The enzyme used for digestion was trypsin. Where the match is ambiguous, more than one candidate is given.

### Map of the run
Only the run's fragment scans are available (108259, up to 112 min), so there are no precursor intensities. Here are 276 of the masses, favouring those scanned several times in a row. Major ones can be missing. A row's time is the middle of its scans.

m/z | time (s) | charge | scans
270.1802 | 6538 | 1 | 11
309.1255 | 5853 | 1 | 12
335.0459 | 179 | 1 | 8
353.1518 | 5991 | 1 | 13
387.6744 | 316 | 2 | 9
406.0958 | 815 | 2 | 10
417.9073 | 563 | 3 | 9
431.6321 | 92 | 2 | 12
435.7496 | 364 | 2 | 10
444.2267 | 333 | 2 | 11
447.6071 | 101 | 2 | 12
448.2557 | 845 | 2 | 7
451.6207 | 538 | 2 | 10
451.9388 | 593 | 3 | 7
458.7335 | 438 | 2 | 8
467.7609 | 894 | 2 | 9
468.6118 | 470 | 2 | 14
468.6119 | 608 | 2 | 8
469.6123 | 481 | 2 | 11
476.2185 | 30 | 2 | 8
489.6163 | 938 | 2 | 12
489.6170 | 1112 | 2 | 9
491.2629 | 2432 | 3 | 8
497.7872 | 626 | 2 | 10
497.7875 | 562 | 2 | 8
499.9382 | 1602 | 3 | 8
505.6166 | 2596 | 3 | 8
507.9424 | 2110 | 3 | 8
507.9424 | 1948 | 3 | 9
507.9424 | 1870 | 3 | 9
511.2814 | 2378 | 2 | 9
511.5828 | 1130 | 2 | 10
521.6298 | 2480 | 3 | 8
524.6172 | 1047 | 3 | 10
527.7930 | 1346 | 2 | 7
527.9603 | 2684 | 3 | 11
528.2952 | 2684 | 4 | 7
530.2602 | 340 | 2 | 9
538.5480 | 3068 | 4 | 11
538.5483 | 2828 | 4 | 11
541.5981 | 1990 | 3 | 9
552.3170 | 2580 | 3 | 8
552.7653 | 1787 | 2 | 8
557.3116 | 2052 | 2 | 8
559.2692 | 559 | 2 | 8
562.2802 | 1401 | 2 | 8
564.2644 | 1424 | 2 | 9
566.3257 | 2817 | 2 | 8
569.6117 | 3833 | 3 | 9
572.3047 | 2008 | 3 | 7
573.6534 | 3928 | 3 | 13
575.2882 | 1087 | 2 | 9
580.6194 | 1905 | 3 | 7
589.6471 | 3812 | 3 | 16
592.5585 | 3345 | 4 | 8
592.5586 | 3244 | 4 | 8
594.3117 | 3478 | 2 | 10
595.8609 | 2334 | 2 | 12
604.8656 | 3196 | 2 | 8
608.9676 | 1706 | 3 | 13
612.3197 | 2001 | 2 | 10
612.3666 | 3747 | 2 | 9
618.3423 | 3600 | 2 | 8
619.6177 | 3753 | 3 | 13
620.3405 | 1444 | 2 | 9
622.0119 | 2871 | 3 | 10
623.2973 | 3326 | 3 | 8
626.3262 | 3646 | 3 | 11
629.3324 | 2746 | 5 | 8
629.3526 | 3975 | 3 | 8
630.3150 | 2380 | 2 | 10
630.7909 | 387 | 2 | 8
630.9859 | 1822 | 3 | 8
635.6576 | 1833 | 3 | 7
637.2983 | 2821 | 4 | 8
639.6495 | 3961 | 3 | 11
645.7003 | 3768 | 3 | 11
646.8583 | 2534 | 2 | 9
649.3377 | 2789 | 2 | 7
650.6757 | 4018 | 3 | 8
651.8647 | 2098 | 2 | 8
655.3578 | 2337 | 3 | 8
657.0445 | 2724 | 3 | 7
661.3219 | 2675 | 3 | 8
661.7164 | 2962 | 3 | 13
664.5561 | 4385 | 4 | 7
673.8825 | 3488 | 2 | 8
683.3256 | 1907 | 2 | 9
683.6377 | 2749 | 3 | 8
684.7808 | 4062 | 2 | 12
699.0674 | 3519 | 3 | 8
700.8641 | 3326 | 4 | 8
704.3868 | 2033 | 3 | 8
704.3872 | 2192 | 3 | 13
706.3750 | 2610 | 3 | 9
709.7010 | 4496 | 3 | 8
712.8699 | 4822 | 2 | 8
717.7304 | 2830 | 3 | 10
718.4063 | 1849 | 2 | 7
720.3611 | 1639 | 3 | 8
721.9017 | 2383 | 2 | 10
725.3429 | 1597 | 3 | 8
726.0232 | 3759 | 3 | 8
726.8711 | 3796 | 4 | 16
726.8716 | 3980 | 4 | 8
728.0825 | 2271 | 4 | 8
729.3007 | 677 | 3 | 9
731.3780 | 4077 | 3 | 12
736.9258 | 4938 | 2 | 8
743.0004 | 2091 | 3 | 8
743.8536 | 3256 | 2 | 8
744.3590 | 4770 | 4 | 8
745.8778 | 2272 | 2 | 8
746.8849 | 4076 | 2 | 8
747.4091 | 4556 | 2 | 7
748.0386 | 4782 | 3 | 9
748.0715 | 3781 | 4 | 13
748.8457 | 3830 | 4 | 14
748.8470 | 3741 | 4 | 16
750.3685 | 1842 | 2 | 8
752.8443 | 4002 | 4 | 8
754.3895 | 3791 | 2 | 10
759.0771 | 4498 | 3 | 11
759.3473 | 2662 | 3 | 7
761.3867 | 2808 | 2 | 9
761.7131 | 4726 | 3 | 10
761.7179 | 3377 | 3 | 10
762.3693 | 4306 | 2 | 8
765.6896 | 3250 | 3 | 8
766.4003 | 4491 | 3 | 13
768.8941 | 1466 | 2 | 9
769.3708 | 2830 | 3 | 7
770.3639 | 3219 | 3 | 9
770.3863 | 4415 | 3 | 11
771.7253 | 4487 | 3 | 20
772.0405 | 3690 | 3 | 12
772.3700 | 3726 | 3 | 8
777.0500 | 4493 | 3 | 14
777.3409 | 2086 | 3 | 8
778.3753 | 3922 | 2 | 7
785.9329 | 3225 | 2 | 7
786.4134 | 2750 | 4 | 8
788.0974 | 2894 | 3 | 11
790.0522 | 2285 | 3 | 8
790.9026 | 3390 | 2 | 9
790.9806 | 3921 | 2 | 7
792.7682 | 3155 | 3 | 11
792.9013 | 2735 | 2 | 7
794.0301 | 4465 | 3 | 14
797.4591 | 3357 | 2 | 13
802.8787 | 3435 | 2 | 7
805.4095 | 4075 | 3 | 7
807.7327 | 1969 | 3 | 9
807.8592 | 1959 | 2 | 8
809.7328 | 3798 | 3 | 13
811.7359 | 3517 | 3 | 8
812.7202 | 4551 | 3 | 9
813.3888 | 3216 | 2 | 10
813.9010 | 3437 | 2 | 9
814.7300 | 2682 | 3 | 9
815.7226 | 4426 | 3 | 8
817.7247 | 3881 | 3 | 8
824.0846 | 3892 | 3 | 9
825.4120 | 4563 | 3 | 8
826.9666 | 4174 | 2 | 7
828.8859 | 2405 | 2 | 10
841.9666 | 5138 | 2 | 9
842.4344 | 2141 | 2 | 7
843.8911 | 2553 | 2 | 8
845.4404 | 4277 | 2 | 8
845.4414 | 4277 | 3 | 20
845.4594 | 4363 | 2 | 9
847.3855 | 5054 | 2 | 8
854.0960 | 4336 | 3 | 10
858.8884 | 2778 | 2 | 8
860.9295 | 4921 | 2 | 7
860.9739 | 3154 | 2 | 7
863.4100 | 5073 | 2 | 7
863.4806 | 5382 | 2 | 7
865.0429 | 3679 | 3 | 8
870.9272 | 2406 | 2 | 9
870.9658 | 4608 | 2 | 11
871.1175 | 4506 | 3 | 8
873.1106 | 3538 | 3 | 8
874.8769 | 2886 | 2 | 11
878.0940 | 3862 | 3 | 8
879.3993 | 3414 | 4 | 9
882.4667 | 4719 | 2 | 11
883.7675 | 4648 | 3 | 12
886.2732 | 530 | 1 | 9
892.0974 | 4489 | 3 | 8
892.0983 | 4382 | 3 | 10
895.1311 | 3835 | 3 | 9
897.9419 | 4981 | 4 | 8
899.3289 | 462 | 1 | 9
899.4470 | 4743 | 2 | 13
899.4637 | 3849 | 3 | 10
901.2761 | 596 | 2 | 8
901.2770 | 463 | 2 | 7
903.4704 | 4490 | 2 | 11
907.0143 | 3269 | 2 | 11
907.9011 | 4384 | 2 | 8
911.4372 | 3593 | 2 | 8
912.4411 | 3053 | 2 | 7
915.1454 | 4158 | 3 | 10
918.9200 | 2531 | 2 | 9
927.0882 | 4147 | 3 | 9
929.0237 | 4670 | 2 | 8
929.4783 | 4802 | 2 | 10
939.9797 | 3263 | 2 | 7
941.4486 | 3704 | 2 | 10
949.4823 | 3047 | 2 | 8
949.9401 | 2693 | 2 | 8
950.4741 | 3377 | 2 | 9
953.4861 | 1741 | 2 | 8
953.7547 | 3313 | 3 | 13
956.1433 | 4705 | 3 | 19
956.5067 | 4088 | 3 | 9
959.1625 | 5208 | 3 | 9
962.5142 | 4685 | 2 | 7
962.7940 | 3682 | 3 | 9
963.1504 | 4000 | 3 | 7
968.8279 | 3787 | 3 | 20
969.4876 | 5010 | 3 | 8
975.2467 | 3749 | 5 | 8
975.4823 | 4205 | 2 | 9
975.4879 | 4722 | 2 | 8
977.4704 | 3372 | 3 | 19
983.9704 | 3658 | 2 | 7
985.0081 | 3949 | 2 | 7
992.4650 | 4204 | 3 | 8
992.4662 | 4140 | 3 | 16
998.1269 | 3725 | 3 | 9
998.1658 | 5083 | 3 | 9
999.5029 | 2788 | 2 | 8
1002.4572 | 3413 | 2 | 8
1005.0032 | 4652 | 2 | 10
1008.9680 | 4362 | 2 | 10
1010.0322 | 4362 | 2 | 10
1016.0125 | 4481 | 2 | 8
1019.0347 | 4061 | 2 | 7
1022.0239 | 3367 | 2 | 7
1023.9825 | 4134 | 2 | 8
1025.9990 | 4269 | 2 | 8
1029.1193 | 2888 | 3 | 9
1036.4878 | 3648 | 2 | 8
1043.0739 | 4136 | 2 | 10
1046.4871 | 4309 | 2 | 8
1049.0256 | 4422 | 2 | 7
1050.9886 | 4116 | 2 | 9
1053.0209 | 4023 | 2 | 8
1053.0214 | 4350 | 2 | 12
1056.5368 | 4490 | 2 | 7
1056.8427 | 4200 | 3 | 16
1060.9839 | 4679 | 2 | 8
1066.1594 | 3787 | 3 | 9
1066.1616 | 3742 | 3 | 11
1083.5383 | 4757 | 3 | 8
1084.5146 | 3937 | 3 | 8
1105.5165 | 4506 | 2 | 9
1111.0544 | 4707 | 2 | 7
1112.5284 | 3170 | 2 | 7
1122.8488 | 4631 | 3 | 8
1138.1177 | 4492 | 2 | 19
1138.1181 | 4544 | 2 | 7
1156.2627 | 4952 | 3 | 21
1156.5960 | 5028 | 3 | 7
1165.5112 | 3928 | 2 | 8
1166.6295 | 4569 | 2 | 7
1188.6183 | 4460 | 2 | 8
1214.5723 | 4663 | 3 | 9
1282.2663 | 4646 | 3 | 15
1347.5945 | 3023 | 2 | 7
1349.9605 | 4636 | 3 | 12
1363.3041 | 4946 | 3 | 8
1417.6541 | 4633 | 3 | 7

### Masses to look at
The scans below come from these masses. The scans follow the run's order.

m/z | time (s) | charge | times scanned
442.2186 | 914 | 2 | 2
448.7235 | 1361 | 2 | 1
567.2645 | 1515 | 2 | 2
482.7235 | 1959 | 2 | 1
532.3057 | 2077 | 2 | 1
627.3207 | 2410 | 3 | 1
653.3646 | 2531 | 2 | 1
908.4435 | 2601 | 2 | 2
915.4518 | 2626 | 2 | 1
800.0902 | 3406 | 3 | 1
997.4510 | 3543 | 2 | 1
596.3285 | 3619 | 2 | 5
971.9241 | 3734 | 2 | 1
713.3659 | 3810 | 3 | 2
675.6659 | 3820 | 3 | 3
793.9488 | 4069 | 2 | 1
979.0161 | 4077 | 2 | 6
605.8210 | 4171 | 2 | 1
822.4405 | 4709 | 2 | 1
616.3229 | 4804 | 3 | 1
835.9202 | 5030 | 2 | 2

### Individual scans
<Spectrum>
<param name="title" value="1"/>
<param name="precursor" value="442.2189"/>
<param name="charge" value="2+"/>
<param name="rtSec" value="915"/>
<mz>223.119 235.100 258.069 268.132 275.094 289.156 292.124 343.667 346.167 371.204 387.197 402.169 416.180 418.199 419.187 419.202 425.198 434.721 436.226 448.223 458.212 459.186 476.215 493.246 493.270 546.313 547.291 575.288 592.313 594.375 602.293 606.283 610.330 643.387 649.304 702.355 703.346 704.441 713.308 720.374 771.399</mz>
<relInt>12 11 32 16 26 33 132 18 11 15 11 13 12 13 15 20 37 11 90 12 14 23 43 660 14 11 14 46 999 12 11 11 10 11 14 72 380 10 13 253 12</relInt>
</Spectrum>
First choice: YQVGFNR, probability 99%
Matched peaks: 289.156: y2 +NR; 436.226: y3 +F; 493.246: y4 +G; 592.313: y5 +V; 720.374: y6 +Q; 292.124: b2 +YQ; 448.223: b4 +VG; 419.202: y3-17; 476.215: y4-17; 575.288: y5-17; 703.346: y6-17; 275.094: b2-17

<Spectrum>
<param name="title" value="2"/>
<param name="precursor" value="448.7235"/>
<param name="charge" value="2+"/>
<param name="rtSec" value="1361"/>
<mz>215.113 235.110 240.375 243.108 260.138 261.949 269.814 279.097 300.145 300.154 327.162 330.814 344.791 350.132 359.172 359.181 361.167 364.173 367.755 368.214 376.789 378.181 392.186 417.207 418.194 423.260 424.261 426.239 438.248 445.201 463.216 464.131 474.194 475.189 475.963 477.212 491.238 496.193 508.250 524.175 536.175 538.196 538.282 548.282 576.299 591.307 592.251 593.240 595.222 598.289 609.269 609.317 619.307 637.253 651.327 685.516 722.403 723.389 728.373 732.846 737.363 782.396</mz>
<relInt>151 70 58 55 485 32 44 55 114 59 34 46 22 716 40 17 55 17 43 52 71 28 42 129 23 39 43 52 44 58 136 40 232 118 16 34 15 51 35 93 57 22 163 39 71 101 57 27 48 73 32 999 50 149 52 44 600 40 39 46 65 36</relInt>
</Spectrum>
First choice: unidentified

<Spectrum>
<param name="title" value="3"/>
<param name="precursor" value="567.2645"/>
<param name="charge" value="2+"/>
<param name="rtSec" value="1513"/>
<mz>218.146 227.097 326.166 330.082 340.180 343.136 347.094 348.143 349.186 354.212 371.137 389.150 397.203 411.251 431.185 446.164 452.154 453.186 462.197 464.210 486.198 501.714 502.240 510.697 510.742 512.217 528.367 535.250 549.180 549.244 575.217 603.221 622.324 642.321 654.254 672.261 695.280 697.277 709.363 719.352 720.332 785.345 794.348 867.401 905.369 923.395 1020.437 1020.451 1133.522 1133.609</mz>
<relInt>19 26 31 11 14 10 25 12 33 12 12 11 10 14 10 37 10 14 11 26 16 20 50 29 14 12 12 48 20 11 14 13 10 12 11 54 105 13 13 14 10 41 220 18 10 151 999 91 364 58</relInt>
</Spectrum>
First choice: IPEVC(cam)ADMAK, probability 99%
Matched peaks: 218.146: y2 +AK; 349.186: y3 +M; 464.210: y4 +D; 535.250: y5 +A; 695.280: y6 +C(cam); 348.143: y6(2+); 794.348: y7 +V; 923.395: y8 +E; 462.197: y8(2+); 1020.451: y9 +P; 340.180: b3 +IPE; 785.345: b7; 905.369: y8-18; 453.186: y8-18(2+); 501.714: y9-18(2+); 1133.522: precursor; 326.166: internal-PEV; 446.164: internal-VC(cam)AD; 486.198: internal-PEVC(cam); 672.261: internal-PEVC(cam)AD

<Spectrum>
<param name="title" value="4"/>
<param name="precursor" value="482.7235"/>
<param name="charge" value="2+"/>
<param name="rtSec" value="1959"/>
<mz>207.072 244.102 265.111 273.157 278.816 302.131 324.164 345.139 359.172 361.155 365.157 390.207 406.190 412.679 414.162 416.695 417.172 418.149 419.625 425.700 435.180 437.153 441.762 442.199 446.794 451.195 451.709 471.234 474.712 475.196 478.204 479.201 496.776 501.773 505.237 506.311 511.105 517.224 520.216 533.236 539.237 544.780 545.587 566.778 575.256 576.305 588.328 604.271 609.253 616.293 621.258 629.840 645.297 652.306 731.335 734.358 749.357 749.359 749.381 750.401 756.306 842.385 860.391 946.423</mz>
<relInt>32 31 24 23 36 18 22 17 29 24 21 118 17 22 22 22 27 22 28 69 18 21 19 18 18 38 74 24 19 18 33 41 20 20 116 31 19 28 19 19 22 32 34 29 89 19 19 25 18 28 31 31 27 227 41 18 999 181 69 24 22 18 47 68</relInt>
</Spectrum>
First choice: NTPFDGWK, probability 80%
Matched peaks: 390.207: y3 +GWK; 505.237: y4 +D; 652.306: y5 +F; 749.359: y6 +P; 417.172: internal-PFDG

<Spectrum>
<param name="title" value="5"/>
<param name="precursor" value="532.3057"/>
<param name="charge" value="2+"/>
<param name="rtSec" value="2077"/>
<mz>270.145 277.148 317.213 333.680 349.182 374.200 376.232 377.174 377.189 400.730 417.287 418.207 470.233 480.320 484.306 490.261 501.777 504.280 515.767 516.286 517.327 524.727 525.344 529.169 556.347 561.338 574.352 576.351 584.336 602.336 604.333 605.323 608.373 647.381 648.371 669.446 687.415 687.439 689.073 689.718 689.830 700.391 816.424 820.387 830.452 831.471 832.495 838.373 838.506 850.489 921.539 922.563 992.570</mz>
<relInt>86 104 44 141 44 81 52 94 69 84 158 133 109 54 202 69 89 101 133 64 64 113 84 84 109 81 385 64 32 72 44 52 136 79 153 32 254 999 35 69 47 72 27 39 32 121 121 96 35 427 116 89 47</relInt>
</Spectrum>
First choice: AAAYLGTVIGK, probability 99%
Matched peaks: 317.213: y3 +IGK; 517.327: y5 +TV; 574.352: y6 +G; 687.439: y7 +L; 850.489: y8 +Y; 921.539: y9 +A; 992.570: y10 +A; 377.189: b4; 490.261: b5 +L; 556.347: y6-18; 832.495: y8-18; 349.182: a4

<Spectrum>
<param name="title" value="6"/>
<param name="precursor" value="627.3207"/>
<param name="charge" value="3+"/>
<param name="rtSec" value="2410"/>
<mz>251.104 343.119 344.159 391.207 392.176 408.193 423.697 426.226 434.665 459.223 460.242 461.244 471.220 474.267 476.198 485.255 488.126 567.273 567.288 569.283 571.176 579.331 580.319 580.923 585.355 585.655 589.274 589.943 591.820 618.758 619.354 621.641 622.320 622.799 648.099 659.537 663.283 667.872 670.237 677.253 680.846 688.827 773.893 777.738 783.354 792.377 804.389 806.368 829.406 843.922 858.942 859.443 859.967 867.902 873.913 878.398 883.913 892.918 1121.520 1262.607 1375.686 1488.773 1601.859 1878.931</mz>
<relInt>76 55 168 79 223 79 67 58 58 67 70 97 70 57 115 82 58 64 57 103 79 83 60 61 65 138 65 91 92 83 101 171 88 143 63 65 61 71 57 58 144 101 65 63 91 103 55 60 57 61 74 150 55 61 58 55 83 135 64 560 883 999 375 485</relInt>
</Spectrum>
First choice: YDILLEGRDPEEFKR, probability 85%
Matched peaks: 579.331: y4; 567.288: y9(2+); 1262.607: y10 +E; 1375.686: y11 +L; 1488.773: y12 +L; 1601.859: y13 +I; 858.942: y14(2+) +D; 392.176: b3 +YDI; 622.799: y10-18(2+); 251.104: a2; 621.641: precursor-17(3+); 859.443: y14(2+) iso1

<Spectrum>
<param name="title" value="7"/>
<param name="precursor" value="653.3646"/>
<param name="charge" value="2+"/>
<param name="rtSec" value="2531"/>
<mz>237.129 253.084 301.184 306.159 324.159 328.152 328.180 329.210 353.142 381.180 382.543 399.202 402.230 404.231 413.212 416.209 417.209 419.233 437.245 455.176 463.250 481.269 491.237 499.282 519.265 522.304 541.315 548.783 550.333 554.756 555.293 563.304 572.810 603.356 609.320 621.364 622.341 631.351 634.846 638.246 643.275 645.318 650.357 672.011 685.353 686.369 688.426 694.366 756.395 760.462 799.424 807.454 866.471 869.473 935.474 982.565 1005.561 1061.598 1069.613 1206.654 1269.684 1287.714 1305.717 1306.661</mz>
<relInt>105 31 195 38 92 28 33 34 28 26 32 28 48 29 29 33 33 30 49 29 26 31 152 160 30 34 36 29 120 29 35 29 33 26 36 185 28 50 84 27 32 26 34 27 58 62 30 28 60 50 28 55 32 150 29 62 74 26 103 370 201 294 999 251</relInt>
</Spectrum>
First choice: VHSLIAWPTPGK, probability 99%
Matched peaks: 301.184: y3 +PGK; 402.230: y4 +T; 499.282: y5 +P; 685.353: y6 +W; 756.395: y7 +A; 869.473: y8 +I; 982.565: y9 +L; 1069.613: y10 +S; 1206.654: y11 +H; 237.129: b2 +VH; 324.159: b3 +S; 437.245: b4 +L; 550.333: b5 +I; 621.364: b6 +A; 807.454: b7 +W; 404.231: b7(2+); 1005.561: b9 +PT; 481.269: y5-18; 306.159: b3-18; 419.233: b4-18; 603.356: b6-18; 1305.717: precursor

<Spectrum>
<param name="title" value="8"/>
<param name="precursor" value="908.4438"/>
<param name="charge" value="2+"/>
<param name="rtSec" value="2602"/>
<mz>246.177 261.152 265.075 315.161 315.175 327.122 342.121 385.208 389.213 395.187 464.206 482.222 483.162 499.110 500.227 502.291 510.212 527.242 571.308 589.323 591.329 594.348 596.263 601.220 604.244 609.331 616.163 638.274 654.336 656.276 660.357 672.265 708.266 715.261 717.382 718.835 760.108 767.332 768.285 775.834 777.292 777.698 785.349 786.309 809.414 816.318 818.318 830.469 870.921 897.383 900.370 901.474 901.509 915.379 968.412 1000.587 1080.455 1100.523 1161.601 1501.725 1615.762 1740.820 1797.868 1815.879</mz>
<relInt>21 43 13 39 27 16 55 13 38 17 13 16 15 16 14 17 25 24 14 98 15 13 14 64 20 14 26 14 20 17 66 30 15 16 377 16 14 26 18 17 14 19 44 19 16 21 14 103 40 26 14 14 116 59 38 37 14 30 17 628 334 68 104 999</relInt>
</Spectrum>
First choice: SLNPDEC(cam)VAIGASIQGGK, probability 99%
Matched peaks: 261.152: y3 +GGK; 389.213: y4 +Q; 502.291: y5 +I; 589.323: y6 +S; 660.357: y7 +A; 717.382: y8 +G; 830.469: y9 +I; 901.509: y10 +A; 1000.587: y11 +V; 1501.725: y15; 1615.762: y16 +N; 315.161: b3 +SLN; 527.242: b5 +PD; 656.276: b6 +E; 816.318: b7 +C(cam); 915.379: b8 +V; 571.308: y6-18; 395.187: b4-17; 510.212: b5-17; 638.274: b6-18; 897.383: b8-18; 968.412: b9-18; 1815.879: precursor; 601.220: internal-PDEC(cam)V

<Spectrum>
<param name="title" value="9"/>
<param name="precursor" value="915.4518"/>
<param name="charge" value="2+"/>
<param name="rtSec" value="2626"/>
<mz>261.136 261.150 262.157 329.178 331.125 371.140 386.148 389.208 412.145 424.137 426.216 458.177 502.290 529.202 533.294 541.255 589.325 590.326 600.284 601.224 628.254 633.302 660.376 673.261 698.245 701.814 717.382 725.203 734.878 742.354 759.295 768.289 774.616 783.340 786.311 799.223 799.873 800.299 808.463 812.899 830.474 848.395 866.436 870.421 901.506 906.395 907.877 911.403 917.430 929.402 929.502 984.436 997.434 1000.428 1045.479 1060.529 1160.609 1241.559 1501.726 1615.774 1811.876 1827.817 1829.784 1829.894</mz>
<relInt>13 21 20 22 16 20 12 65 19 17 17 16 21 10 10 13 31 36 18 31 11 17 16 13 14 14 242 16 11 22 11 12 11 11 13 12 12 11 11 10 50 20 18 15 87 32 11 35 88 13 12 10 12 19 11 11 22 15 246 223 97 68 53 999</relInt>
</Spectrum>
First choice: not identified

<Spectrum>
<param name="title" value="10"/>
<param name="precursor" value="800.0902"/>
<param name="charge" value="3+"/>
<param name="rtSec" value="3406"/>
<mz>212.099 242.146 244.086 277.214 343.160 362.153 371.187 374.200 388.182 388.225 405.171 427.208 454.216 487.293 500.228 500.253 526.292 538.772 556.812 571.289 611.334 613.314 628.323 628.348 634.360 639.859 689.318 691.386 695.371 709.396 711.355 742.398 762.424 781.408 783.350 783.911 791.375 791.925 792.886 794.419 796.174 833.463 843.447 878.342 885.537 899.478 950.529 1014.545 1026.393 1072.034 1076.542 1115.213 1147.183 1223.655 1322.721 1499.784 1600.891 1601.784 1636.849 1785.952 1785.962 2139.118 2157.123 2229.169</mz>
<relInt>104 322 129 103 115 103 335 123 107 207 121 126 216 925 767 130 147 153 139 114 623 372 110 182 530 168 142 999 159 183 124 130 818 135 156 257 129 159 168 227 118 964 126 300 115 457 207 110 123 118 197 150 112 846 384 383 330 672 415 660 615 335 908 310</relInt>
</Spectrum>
First choice: (cam)-IAEEIGKTPVQVNEAAGFVVNR, probability 75%
Matched peaks: 388.225: y3 +VNR; 487.293: y4 +V; 634.360: y5 +F; 691.386: y6 +G; 762.424: y7 +A; 833.463: y8 +A; 1076.542: y10 +NE; 538.772: y10(2+); 1499.784: y14; 1785.962: y17 +GKT; 1014.545: y19(2+) +EI; 2157.123: y20 +E; 242.146: b2 +(cam)-IA; 371.187: b3 +E; 500.228: b4 +E; 613.314: b5 +I; 899.478: b8 +GKT; 1223.655: b11 +PVQ; 1322.721: b12 +V; 1636.849: b15 +NEA; 791.925: y15-18(2+); 2139.118: y20-18; 781.408: b7-17; 794.419: precursor-17(3+); 343.160: internal-VNE

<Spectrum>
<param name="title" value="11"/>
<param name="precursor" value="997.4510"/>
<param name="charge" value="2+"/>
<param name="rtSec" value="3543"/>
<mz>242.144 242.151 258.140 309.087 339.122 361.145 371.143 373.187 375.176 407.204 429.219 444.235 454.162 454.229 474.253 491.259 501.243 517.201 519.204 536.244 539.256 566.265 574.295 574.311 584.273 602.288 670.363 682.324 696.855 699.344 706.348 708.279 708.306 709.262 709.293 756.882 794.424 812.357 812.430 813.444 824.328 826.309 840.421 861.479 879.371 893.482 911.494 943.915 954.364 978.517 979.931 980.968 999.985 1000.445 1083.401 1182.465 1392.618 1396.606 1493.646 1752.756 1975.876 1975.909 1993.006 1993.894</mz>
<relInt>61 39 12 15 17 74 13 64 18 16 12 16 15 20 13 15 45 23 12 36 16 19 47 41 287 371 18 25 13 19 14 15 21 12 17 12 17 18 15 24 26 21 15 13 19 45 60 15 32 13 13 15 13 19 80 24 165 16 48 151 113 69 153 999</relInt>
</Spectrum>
First choice: IQMQTPLVEMDGDEMTR, probability 99%
Matched peaks: 407.204: y3 +MTR; 536.244: y4 +E; 708.306: y6 +GD; 954.364: y8 +MD; 1083.401: y9 +E; 1182.465: y10 +V; 1392.618: y12 +PL; 1493.646: y13 +T; 1752.756: y15 +MQ; 242.151: b2 +IQ; 373.187: b3 +M; 501.243: b4 +Q; 602.288: b5 +T; 699.344: b6 +P; 812.430: b7 +L; 911.494: b8 +V; 584.273: b5-18; 682.324: b6-17; 794.424: b7-18; 893.482: b8-18; 574.295: a5; 1993.894: precursor

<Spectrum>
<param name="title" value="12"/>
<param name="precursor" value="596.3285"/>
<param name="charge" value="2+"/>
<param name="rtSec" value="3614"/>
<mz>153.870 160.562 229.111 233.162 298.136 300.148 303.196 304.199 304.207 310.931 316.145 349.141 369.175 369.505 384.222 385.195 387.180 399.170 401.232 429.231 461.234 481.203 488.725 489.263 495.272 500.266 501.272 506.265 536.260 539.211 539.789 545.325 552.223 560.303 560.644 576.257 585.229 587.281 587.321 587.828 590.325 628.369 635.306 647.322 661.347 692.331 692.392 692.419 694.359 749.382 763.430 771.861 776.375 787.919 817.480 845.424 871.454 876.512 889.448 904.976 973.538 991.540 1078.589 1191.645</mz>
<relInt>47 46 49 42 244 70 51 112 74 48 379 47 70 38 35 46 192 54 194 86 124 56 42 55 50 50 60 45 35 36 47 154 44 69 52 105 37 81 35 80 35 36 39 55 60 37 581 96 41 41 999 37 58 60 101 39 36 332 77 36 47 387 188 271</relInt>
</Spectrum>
First choice: LSDIAFELVGK, probability 99%
Matched peaks: 303.196: y3 +VGK; 545.325: y5 +EL; 692.392: y6 +F; 763.430: y7 +A; 876.512: y8 +I; 991.540: y9 +D; 539.789: y10(2+) +S; 316.145: b3 +LSD; 429.231: b4 +I; 500.266: b5 +A; 776.375: b7 +FE; 973.538: y9-18; 298.136: b3-18; 871.454: b8-18; 587.321: precursor-18(2+); 1191.645: precursor; 461.234: internal-IAFE; 489.263: internal-FELV

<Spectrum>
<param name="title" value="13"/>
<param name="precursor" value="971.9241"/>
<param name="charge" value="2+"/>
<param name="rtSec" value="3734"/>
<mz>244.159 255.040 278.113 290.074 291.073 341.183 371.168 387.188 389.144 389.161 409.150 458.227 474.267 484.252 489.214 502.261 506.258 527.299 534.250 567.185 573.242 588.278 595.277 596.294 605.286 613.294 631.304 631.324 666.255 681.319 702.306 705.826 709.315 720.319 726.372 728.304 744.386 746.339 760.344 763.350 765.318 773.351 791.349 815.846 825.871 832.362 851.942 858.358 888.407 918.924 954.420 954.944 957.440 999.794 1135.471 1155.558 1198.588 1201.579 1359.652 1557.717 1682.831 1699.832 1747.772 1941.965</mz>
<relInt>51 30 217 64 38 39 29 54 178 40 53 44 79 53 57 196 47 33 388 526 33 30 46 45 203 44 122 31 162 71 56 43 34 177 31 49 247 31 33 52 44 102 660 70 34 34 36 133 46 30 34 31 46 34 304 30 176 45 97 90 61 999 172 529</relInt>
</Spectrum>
First choice: not identified

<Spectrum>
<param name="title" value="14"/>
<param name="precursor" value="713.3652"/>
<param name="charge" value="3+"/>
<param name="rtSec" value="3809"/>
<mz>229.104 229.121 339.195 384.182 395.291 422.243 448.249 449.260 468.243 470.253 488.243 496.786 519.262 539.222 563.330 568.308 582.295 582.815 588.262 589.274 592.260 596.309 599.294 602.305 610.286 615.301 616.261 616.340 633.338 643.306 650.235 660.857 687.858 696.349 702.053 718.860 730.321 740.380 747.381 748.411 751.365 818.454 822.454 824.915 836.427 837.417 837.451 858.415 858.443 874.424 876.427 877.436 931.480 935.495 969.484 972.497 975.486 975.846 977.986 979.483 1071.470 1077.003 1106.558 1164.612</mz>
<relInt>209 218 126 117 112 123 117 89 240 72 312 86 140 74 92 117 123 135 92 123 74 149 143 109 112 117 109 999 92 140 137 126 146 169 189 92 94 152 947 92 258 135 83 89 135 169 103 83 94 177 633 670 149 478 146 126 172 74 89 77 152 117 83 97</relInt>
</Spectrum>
First choice: ALIGAHTGDVVEVEMPAGIMK, probability 90%
Matched peaks: 448.249: y4; 616.340: y6 +PA; 747.381: y7 +M; 876.427: y8 +E; 975.486: y9 +V; 488.243: y9(2+); 602.305: y11(2+) +VE; 563.330: b6; 836.427: b9 +TGD; 935.495: b10 +V; 468.243: b10(2+); 582.295: b12(2+) +VE; 696.349: b14(2+) +VE; 874.424: b18(2+); 858.415: y8-18; 877.436: y8 iso1

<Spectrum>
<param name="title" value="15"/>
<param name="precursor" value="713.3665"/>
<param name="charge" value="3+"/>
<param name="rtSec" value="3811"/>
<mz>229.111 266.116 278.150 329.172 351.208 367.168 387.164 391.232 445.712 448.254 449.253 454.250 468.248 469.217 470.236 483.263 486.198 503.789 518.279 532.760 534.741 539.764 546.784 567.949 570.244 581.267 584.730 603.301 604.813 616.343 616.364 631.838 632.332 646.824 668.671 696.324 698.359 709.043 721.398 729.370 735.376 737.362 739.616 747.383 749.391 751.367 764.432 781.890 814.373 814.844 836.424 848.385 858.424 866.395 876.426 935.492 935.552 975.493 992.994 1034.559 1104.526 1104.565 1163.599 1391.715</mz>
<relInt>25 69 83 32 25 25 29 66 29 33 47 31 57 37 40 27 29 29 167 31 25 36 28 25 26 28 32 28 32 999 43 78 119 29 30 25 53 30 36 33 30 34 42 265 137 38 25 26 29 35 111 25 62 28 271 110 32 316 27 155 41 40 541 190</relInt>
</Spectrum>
The same precursor as scan 14 and at about the same time. Recurring here: that scan's b9, b10, b10(2+), y4, y6, y7, y8 and y9.
First choice: ALIGAHTGDVVEVEMPAGIMK, probability 99%
Matched peaks: 278.150: y2 +MK; 391.232: y3 +I; 448.254: y4 +G; 616.343: y6 +PA; 747.383: y7 +M; 876.426: y8 +E; 975.493: y9 +V; 1104.526: y10 +E; 721.398: b8; 836.424: b9 +D; 935.492: b10 +V; 468.248: b10(2+); 1034.559: b11 +V; 1163.599: b12 +E; 631.838: b13(2+) +V; 1391.715: b14 +E; 858.424: y8-18; 848.385: y16-17(2+); 367.168: internal-GAHT

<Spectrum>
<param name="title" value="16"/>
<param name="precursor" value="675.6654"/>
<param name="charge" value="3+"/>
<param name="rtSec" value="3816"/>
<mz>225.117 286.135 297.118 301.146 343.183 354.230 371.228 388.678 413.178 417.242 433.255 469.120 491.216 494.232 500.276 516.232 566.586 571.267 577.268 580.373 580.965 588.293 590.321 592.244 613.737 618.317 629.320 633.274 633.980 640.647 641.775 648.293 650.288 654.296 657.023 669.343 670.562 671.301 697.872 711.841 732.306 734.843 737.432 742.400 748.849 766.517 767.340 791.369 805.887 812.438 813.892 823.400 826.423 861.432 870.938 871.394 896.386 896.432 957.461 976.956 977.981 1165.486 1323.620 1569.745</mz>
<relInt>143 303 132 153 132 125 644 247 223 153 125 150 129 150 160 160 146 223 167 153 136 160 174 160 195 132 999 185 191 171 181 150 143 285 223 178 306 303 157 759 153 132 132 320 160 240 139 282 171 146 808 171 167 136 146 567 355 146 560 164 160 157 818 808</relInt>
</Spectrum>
First choice: IGDIGFVSNIIENHDEPR, probability 90%
Matched peaks: 516.232: y4; 767.340: y6 +NH; 896.386: y7 +E; 1323.620: y11; 711.841: y12(2+) +V; 1569.745: y13 +F; 813.892: y14(2+) +G; 286.135: b3 +IGD; 861.432: y15-18(2+); 301.146: internal-VSN; 494.232: internal-IENH

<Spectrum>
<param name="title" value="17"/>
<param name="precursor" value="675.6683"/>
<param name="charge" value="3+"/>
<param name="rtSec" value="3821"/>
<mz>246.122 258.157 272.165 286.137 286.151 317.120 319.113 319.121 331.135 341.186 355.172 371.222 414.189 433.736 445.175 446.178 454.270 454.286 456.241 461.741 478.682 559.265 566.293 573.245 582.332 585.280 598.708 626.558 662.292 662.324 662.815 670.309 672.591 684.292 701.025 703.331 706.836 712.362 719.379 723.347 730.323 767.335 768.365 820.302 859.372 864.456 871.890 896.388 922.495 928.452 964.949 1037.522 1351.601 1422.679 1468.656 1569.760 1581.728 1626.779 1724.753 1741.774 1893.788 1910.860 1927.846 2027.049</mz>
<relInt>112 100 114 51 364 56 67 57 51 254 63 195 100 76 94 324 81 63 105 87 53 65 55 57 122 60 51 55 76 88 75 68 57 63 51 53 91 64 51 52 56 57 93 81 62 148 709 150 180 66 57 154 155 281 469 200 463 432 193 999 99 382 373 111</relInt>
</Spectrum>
Same precursor as scan 16 and at about the same time. The peaks in common include scan 16's b3, y6, y7 and y13.
First choice: IGDIGFVSNIIENHDEPR, probability 90%
Matched peaks: 272.165: y2 +PR; 767.335: y6; 896.388: y7 +E; 662.324: y11(2+); 1422.679: y12 +V; 1569.760: y13 +F; 1626.779: y14 +G; 286.137: b3 +IGD; 456.241: b5 +IG; 703.331: y12-17(2+)

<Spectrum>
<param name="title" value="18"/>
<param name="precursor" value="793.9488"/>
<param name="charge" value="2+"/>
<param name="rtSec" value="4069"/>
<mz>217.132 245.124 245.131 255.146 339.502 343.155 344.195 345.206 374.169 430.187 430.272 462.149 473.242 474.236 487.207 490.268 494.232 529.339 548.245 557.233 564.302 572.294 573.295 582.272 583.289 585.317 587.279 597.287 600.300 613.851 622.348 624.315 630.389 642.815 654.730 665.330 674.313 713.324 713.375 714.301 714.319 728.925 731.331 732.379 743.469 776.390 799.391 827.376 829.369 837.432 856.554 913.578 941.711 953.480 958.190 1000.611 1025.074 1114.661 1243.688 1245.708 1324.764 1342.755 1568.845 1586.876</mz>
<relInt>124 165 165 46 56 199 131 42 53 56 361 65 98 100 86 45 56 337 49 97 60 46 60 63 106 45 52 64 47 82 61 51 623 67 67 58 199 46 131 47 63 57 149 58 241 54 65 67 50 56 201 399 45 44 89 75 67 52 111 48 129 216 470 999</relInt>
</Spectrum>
First choice: MIVENSGLLTVAALR, probability 99%
Matched peaks: 430.272: y4; 529.339: y5 +V; 630.389: y6 +T; 743.469: y7 +L; 856.554: y8 +L; 913.578: y9 +G; 1000.611: y10 +S; 1114.661: y11 +N; 1243.688: y12 +E; 622.348: y12(2+); 1342.755: y13 +V; 245.131: b2 +MI; 344.195: b3 +V; 473.242: b4 +E; 587.279: b5 +N; 674.313: b6 +S; 731.331: b7 +G; 1324.764: y13-18; 713.324: b7-18; 714.301: b7-17; 827.376: b8-17; 217.132: a2; 1586.876: precursor; 343.155: internal-VEN; 430.187: internal-VENS

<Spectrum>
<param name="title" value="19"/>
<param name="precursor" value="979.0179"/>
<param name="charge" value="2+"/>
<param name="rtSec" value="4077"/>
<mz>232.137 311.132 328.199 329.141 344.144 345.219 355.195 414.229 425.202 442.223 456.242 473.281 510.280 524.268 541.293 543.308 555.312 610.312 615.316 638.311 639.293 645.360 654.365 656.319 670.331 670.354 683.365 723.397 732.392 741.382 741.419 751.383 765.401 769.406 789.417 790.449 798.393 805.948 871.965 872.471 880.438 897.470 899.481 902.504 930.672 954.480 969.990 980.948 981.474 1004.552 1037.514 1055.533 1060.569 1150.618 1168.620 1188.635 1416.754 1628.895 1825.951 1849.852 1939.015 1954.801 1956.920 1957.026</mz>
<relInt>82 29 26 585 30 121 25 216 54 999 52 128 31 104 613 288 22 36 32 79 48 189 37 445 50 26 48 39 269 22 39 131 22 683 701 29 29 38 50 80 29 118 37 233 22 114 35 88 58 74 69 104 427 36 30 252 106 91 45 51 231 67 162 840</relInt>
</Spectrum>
First choice: DVNIVDIQGTIGSTAQIGR, probability 99%
Matched peaks: 232.137: y2 +GR; 345.219: y3 +I; 473.281: y4 +Q; 645.360: y6 +TA; 732.392: y7 +S; 789.417: y8 +G; 902.504: y9 +I; 1060.569: y11 +GT; 1188.635: y12 +Q; 1416.754: y14 +DI; 1628.895: y16 +IV; 871.965: y17(2+) +N; 329.141: b3 +DVN; 442.223: b4 +I; 541.293: b5 +V; 656.319: b6 +D; 769.406: b7 +I; 897.470: b8 +Q; 954.480: b9 +G; 1055.533: b10 +T; 1168.620: b11 +I; 328.199: y3-17; 805.948: y16-18(2+); 311.132: b3-18; 425.202: b4-17; 524.268: b5-17; 638.311: b6-18; 639.293: b6-17; 751.383: b7-18; 880.438: b8-17; 1037.514: b10-18; 1150.618: b11-18; 414.229: a4; 1957.026: precursor; 456.242: internal-VDIQ; 872.471: y17(2+) iso1

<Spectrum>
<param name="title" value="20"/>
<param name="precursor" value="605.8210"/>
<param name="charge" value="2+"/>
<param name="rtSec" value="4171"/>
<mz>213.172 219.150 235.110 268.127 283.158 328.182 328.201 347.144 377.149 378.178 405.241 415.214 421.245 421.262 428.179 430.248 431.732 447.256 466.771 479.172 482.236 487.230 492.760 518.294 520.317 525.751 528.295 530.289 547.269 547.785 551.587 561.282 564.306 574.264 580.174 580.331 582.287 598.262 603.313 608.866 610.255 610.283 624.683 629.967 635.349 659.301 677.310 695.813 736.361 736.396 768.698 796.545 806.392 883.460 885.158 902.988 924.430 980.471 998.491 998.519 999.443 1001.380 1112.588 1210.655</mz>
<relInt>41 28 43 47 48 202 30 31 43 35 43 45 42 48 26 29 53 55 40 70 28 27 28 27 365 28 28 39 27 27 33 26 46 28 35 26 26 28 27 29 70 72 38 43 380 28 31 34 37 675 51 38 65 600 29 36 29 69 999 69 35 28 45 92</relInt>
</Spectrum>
First choice: VIDFTDVFVR, probability 99%
Matched peaks: 421.262: y3 +FVR; 520.317: y4 +V; 635.349: y5 +D; 736.396: y6 +T; 883.460: y7 +F; 998.491: y8 +D; 328.182: b3 +VID; 980.471: y8-18; 547.785: y9-17(2+)

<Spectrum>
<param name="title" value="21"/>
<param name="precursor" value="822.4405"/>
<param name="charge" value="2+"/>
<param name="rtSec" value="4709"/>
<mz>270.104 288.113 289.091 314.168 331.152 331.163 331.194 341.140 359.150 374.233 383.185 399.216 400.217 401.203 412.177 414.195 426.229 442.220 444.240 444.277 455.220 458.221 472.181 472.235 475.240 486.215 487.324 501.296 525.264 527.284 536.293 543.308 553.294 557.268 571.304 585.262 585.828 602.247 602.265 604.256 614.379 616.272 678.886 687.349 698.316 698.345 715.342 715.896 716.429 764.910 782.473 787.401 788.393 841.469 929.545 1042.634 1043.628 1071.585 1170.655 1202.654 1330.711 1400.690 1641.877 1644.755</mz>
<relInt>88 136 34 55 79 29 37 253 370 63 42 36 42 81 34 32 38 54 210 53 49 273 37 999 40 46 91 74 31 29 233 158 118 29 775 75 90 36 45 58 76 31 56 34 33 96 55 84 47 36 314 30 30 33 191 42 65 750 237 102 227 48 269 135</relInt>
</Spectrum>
First choice: VDVQC(cam)IFPALGPLSK, probability 99%
Matched peaks: 444.277: y4; 501.296: y5 +G; 614.379: y6 +L; 782.473: y8 +PA; 929.545: y9 +F; 1042.634: y10 +I; 1202.654: y11 +C(cam); 1330.711: y12 +Q; 314.168: b3 +VDV; 602.265: b5 +QC(cam); 715.342: b6 +I; 698.316: b6-17; 687.349: a6

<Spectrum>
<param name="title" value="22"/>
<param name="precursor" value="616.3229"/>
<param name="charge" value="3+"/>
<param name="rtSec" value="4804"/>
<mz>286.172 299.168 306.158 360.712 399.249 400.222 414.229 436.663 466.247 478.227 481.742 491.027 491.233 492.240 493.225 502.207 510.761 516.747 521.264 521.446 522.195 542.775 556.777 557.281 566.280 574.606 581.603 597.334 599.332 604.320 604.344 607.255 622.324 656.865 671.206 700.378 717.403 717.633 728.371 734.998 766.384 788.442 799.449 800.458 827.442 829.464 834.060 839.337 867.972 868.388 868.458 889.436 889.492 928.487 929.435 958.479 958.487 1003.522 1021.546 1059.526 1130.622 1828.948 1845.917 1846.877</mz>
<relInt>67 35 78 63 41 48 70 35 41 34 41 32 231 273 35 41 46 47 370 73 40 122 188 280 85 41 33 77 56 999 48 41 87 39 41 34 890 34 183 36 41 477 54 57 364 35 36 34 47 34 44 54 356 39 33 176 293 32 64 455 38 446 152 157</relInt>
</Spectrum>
First choice: ITRPEMVMTALINAMR, probability 99%
Matched peaks: 306.158: y2 +MR; 491.233: y4 +NA; 604.320: y5 +I; 717.403: y6 +L; 788.442: y7 +A; 889.492: y8 +T; 510.761: y9(2+) +M; 597.334: b5; 299.168: b5(2+); 728.371: b6 +M; 827.442: b7 +V; 414.229: b7(2+); 958.487: b8 +M; 1059.526: b9 +T; 622.324: b11(2+) +AL; 700.378: y6-17; 1003.522: y9-17; 521.264: b9-18(2+); 556.777: b10-18(2+); 557.281: b10-17(2+); 799.449: a7; 286.172: internal-TAL

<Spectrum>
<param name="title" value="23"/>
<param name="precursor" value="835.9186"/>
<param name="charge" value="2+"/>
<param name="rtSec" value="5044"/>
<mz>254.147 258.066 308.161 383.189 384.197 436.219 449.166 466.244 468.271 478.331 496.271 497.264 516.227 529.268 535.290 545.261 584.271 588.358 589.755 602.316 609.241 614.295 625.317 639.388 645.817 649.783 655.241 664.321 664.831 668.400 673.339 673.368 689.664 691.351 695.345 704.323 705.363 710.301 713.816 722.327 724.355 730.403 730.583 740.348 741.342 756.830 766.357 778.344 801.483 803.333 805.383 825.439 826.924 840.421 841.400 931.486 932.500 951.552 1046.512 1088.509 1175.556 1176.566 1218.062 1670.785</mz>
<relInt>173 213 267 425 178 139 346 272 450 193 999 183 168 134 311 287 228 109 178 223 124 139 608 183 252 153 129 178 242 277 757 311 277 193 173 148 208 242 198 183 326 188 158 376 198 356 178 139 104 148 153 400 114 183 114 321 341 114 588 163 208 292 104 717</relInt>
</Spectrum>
First choice: (pyro)-QLTGLEDPIGEVTGMK, probability 99%
Matched peaks: 436.219: y4; 535.290: y5 +V; 664.321: y6 +E; 931.486: y9 +PIG; 466.244: y9(2+); 1046.512: y10 +D; 1175.556: y11 +E; 673.339: y13(2+) +GL; 383.189: b4; 496.271: b5 +L; 625.317: b6 +E; 740.348: b7 +D; 704.323: y7-17; 664.831: y13-17(2+); 308.161: b3-18; 722.327: b7-18; 826.924: precursor-18(2+); 1176.566: y11 iso1

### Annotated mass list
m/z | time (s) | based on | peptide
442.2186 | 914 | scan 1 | YQVGFNR
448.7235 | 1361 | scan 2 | unlabelled
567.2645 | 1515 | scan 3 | IPEVC(cam)ADMAK
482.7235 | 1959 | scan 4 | NTPFDGWK (uncertain)
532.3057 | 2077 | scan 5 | AAAYLGTVIGK
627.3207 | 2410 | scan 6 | YDILLEGRDPEEFKR
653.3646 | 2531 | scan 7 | VHSLIAWPTPGK
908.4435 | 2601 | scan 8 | SLNPDEC(cam)VAIGASIQGGK
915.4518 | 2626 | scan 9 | unlabelled
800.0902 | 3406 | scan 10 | (cam)-IAEEIGKTPVQVNEAAGFVVNR (uncertain)
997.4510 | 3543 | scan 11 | IQMQTPLVEMDGDEMTR
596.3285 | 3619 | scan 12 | LSDIAFELVGK
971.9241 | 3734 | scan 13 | unlabelled
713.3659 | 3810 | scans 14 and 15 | ALIGAHTGDVVEVEMPAGIMK
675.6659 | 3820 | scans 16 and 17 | IGDIGFVSNIIENHDEPR
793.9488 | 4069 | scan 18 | MIVENSGLLTVAALR
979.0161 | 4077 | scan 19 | DVNIVDIQGTIGSTAQIGR
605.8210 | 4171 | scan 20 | VIDFTDVFVR
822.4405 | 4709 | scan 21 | VDVQC(cam)IFPALGPLSK
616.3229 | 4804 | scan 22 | ITRPEMVMTALINAMR
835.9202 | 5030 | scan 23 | (pyro)-QLTGLEDPIGEVTGMK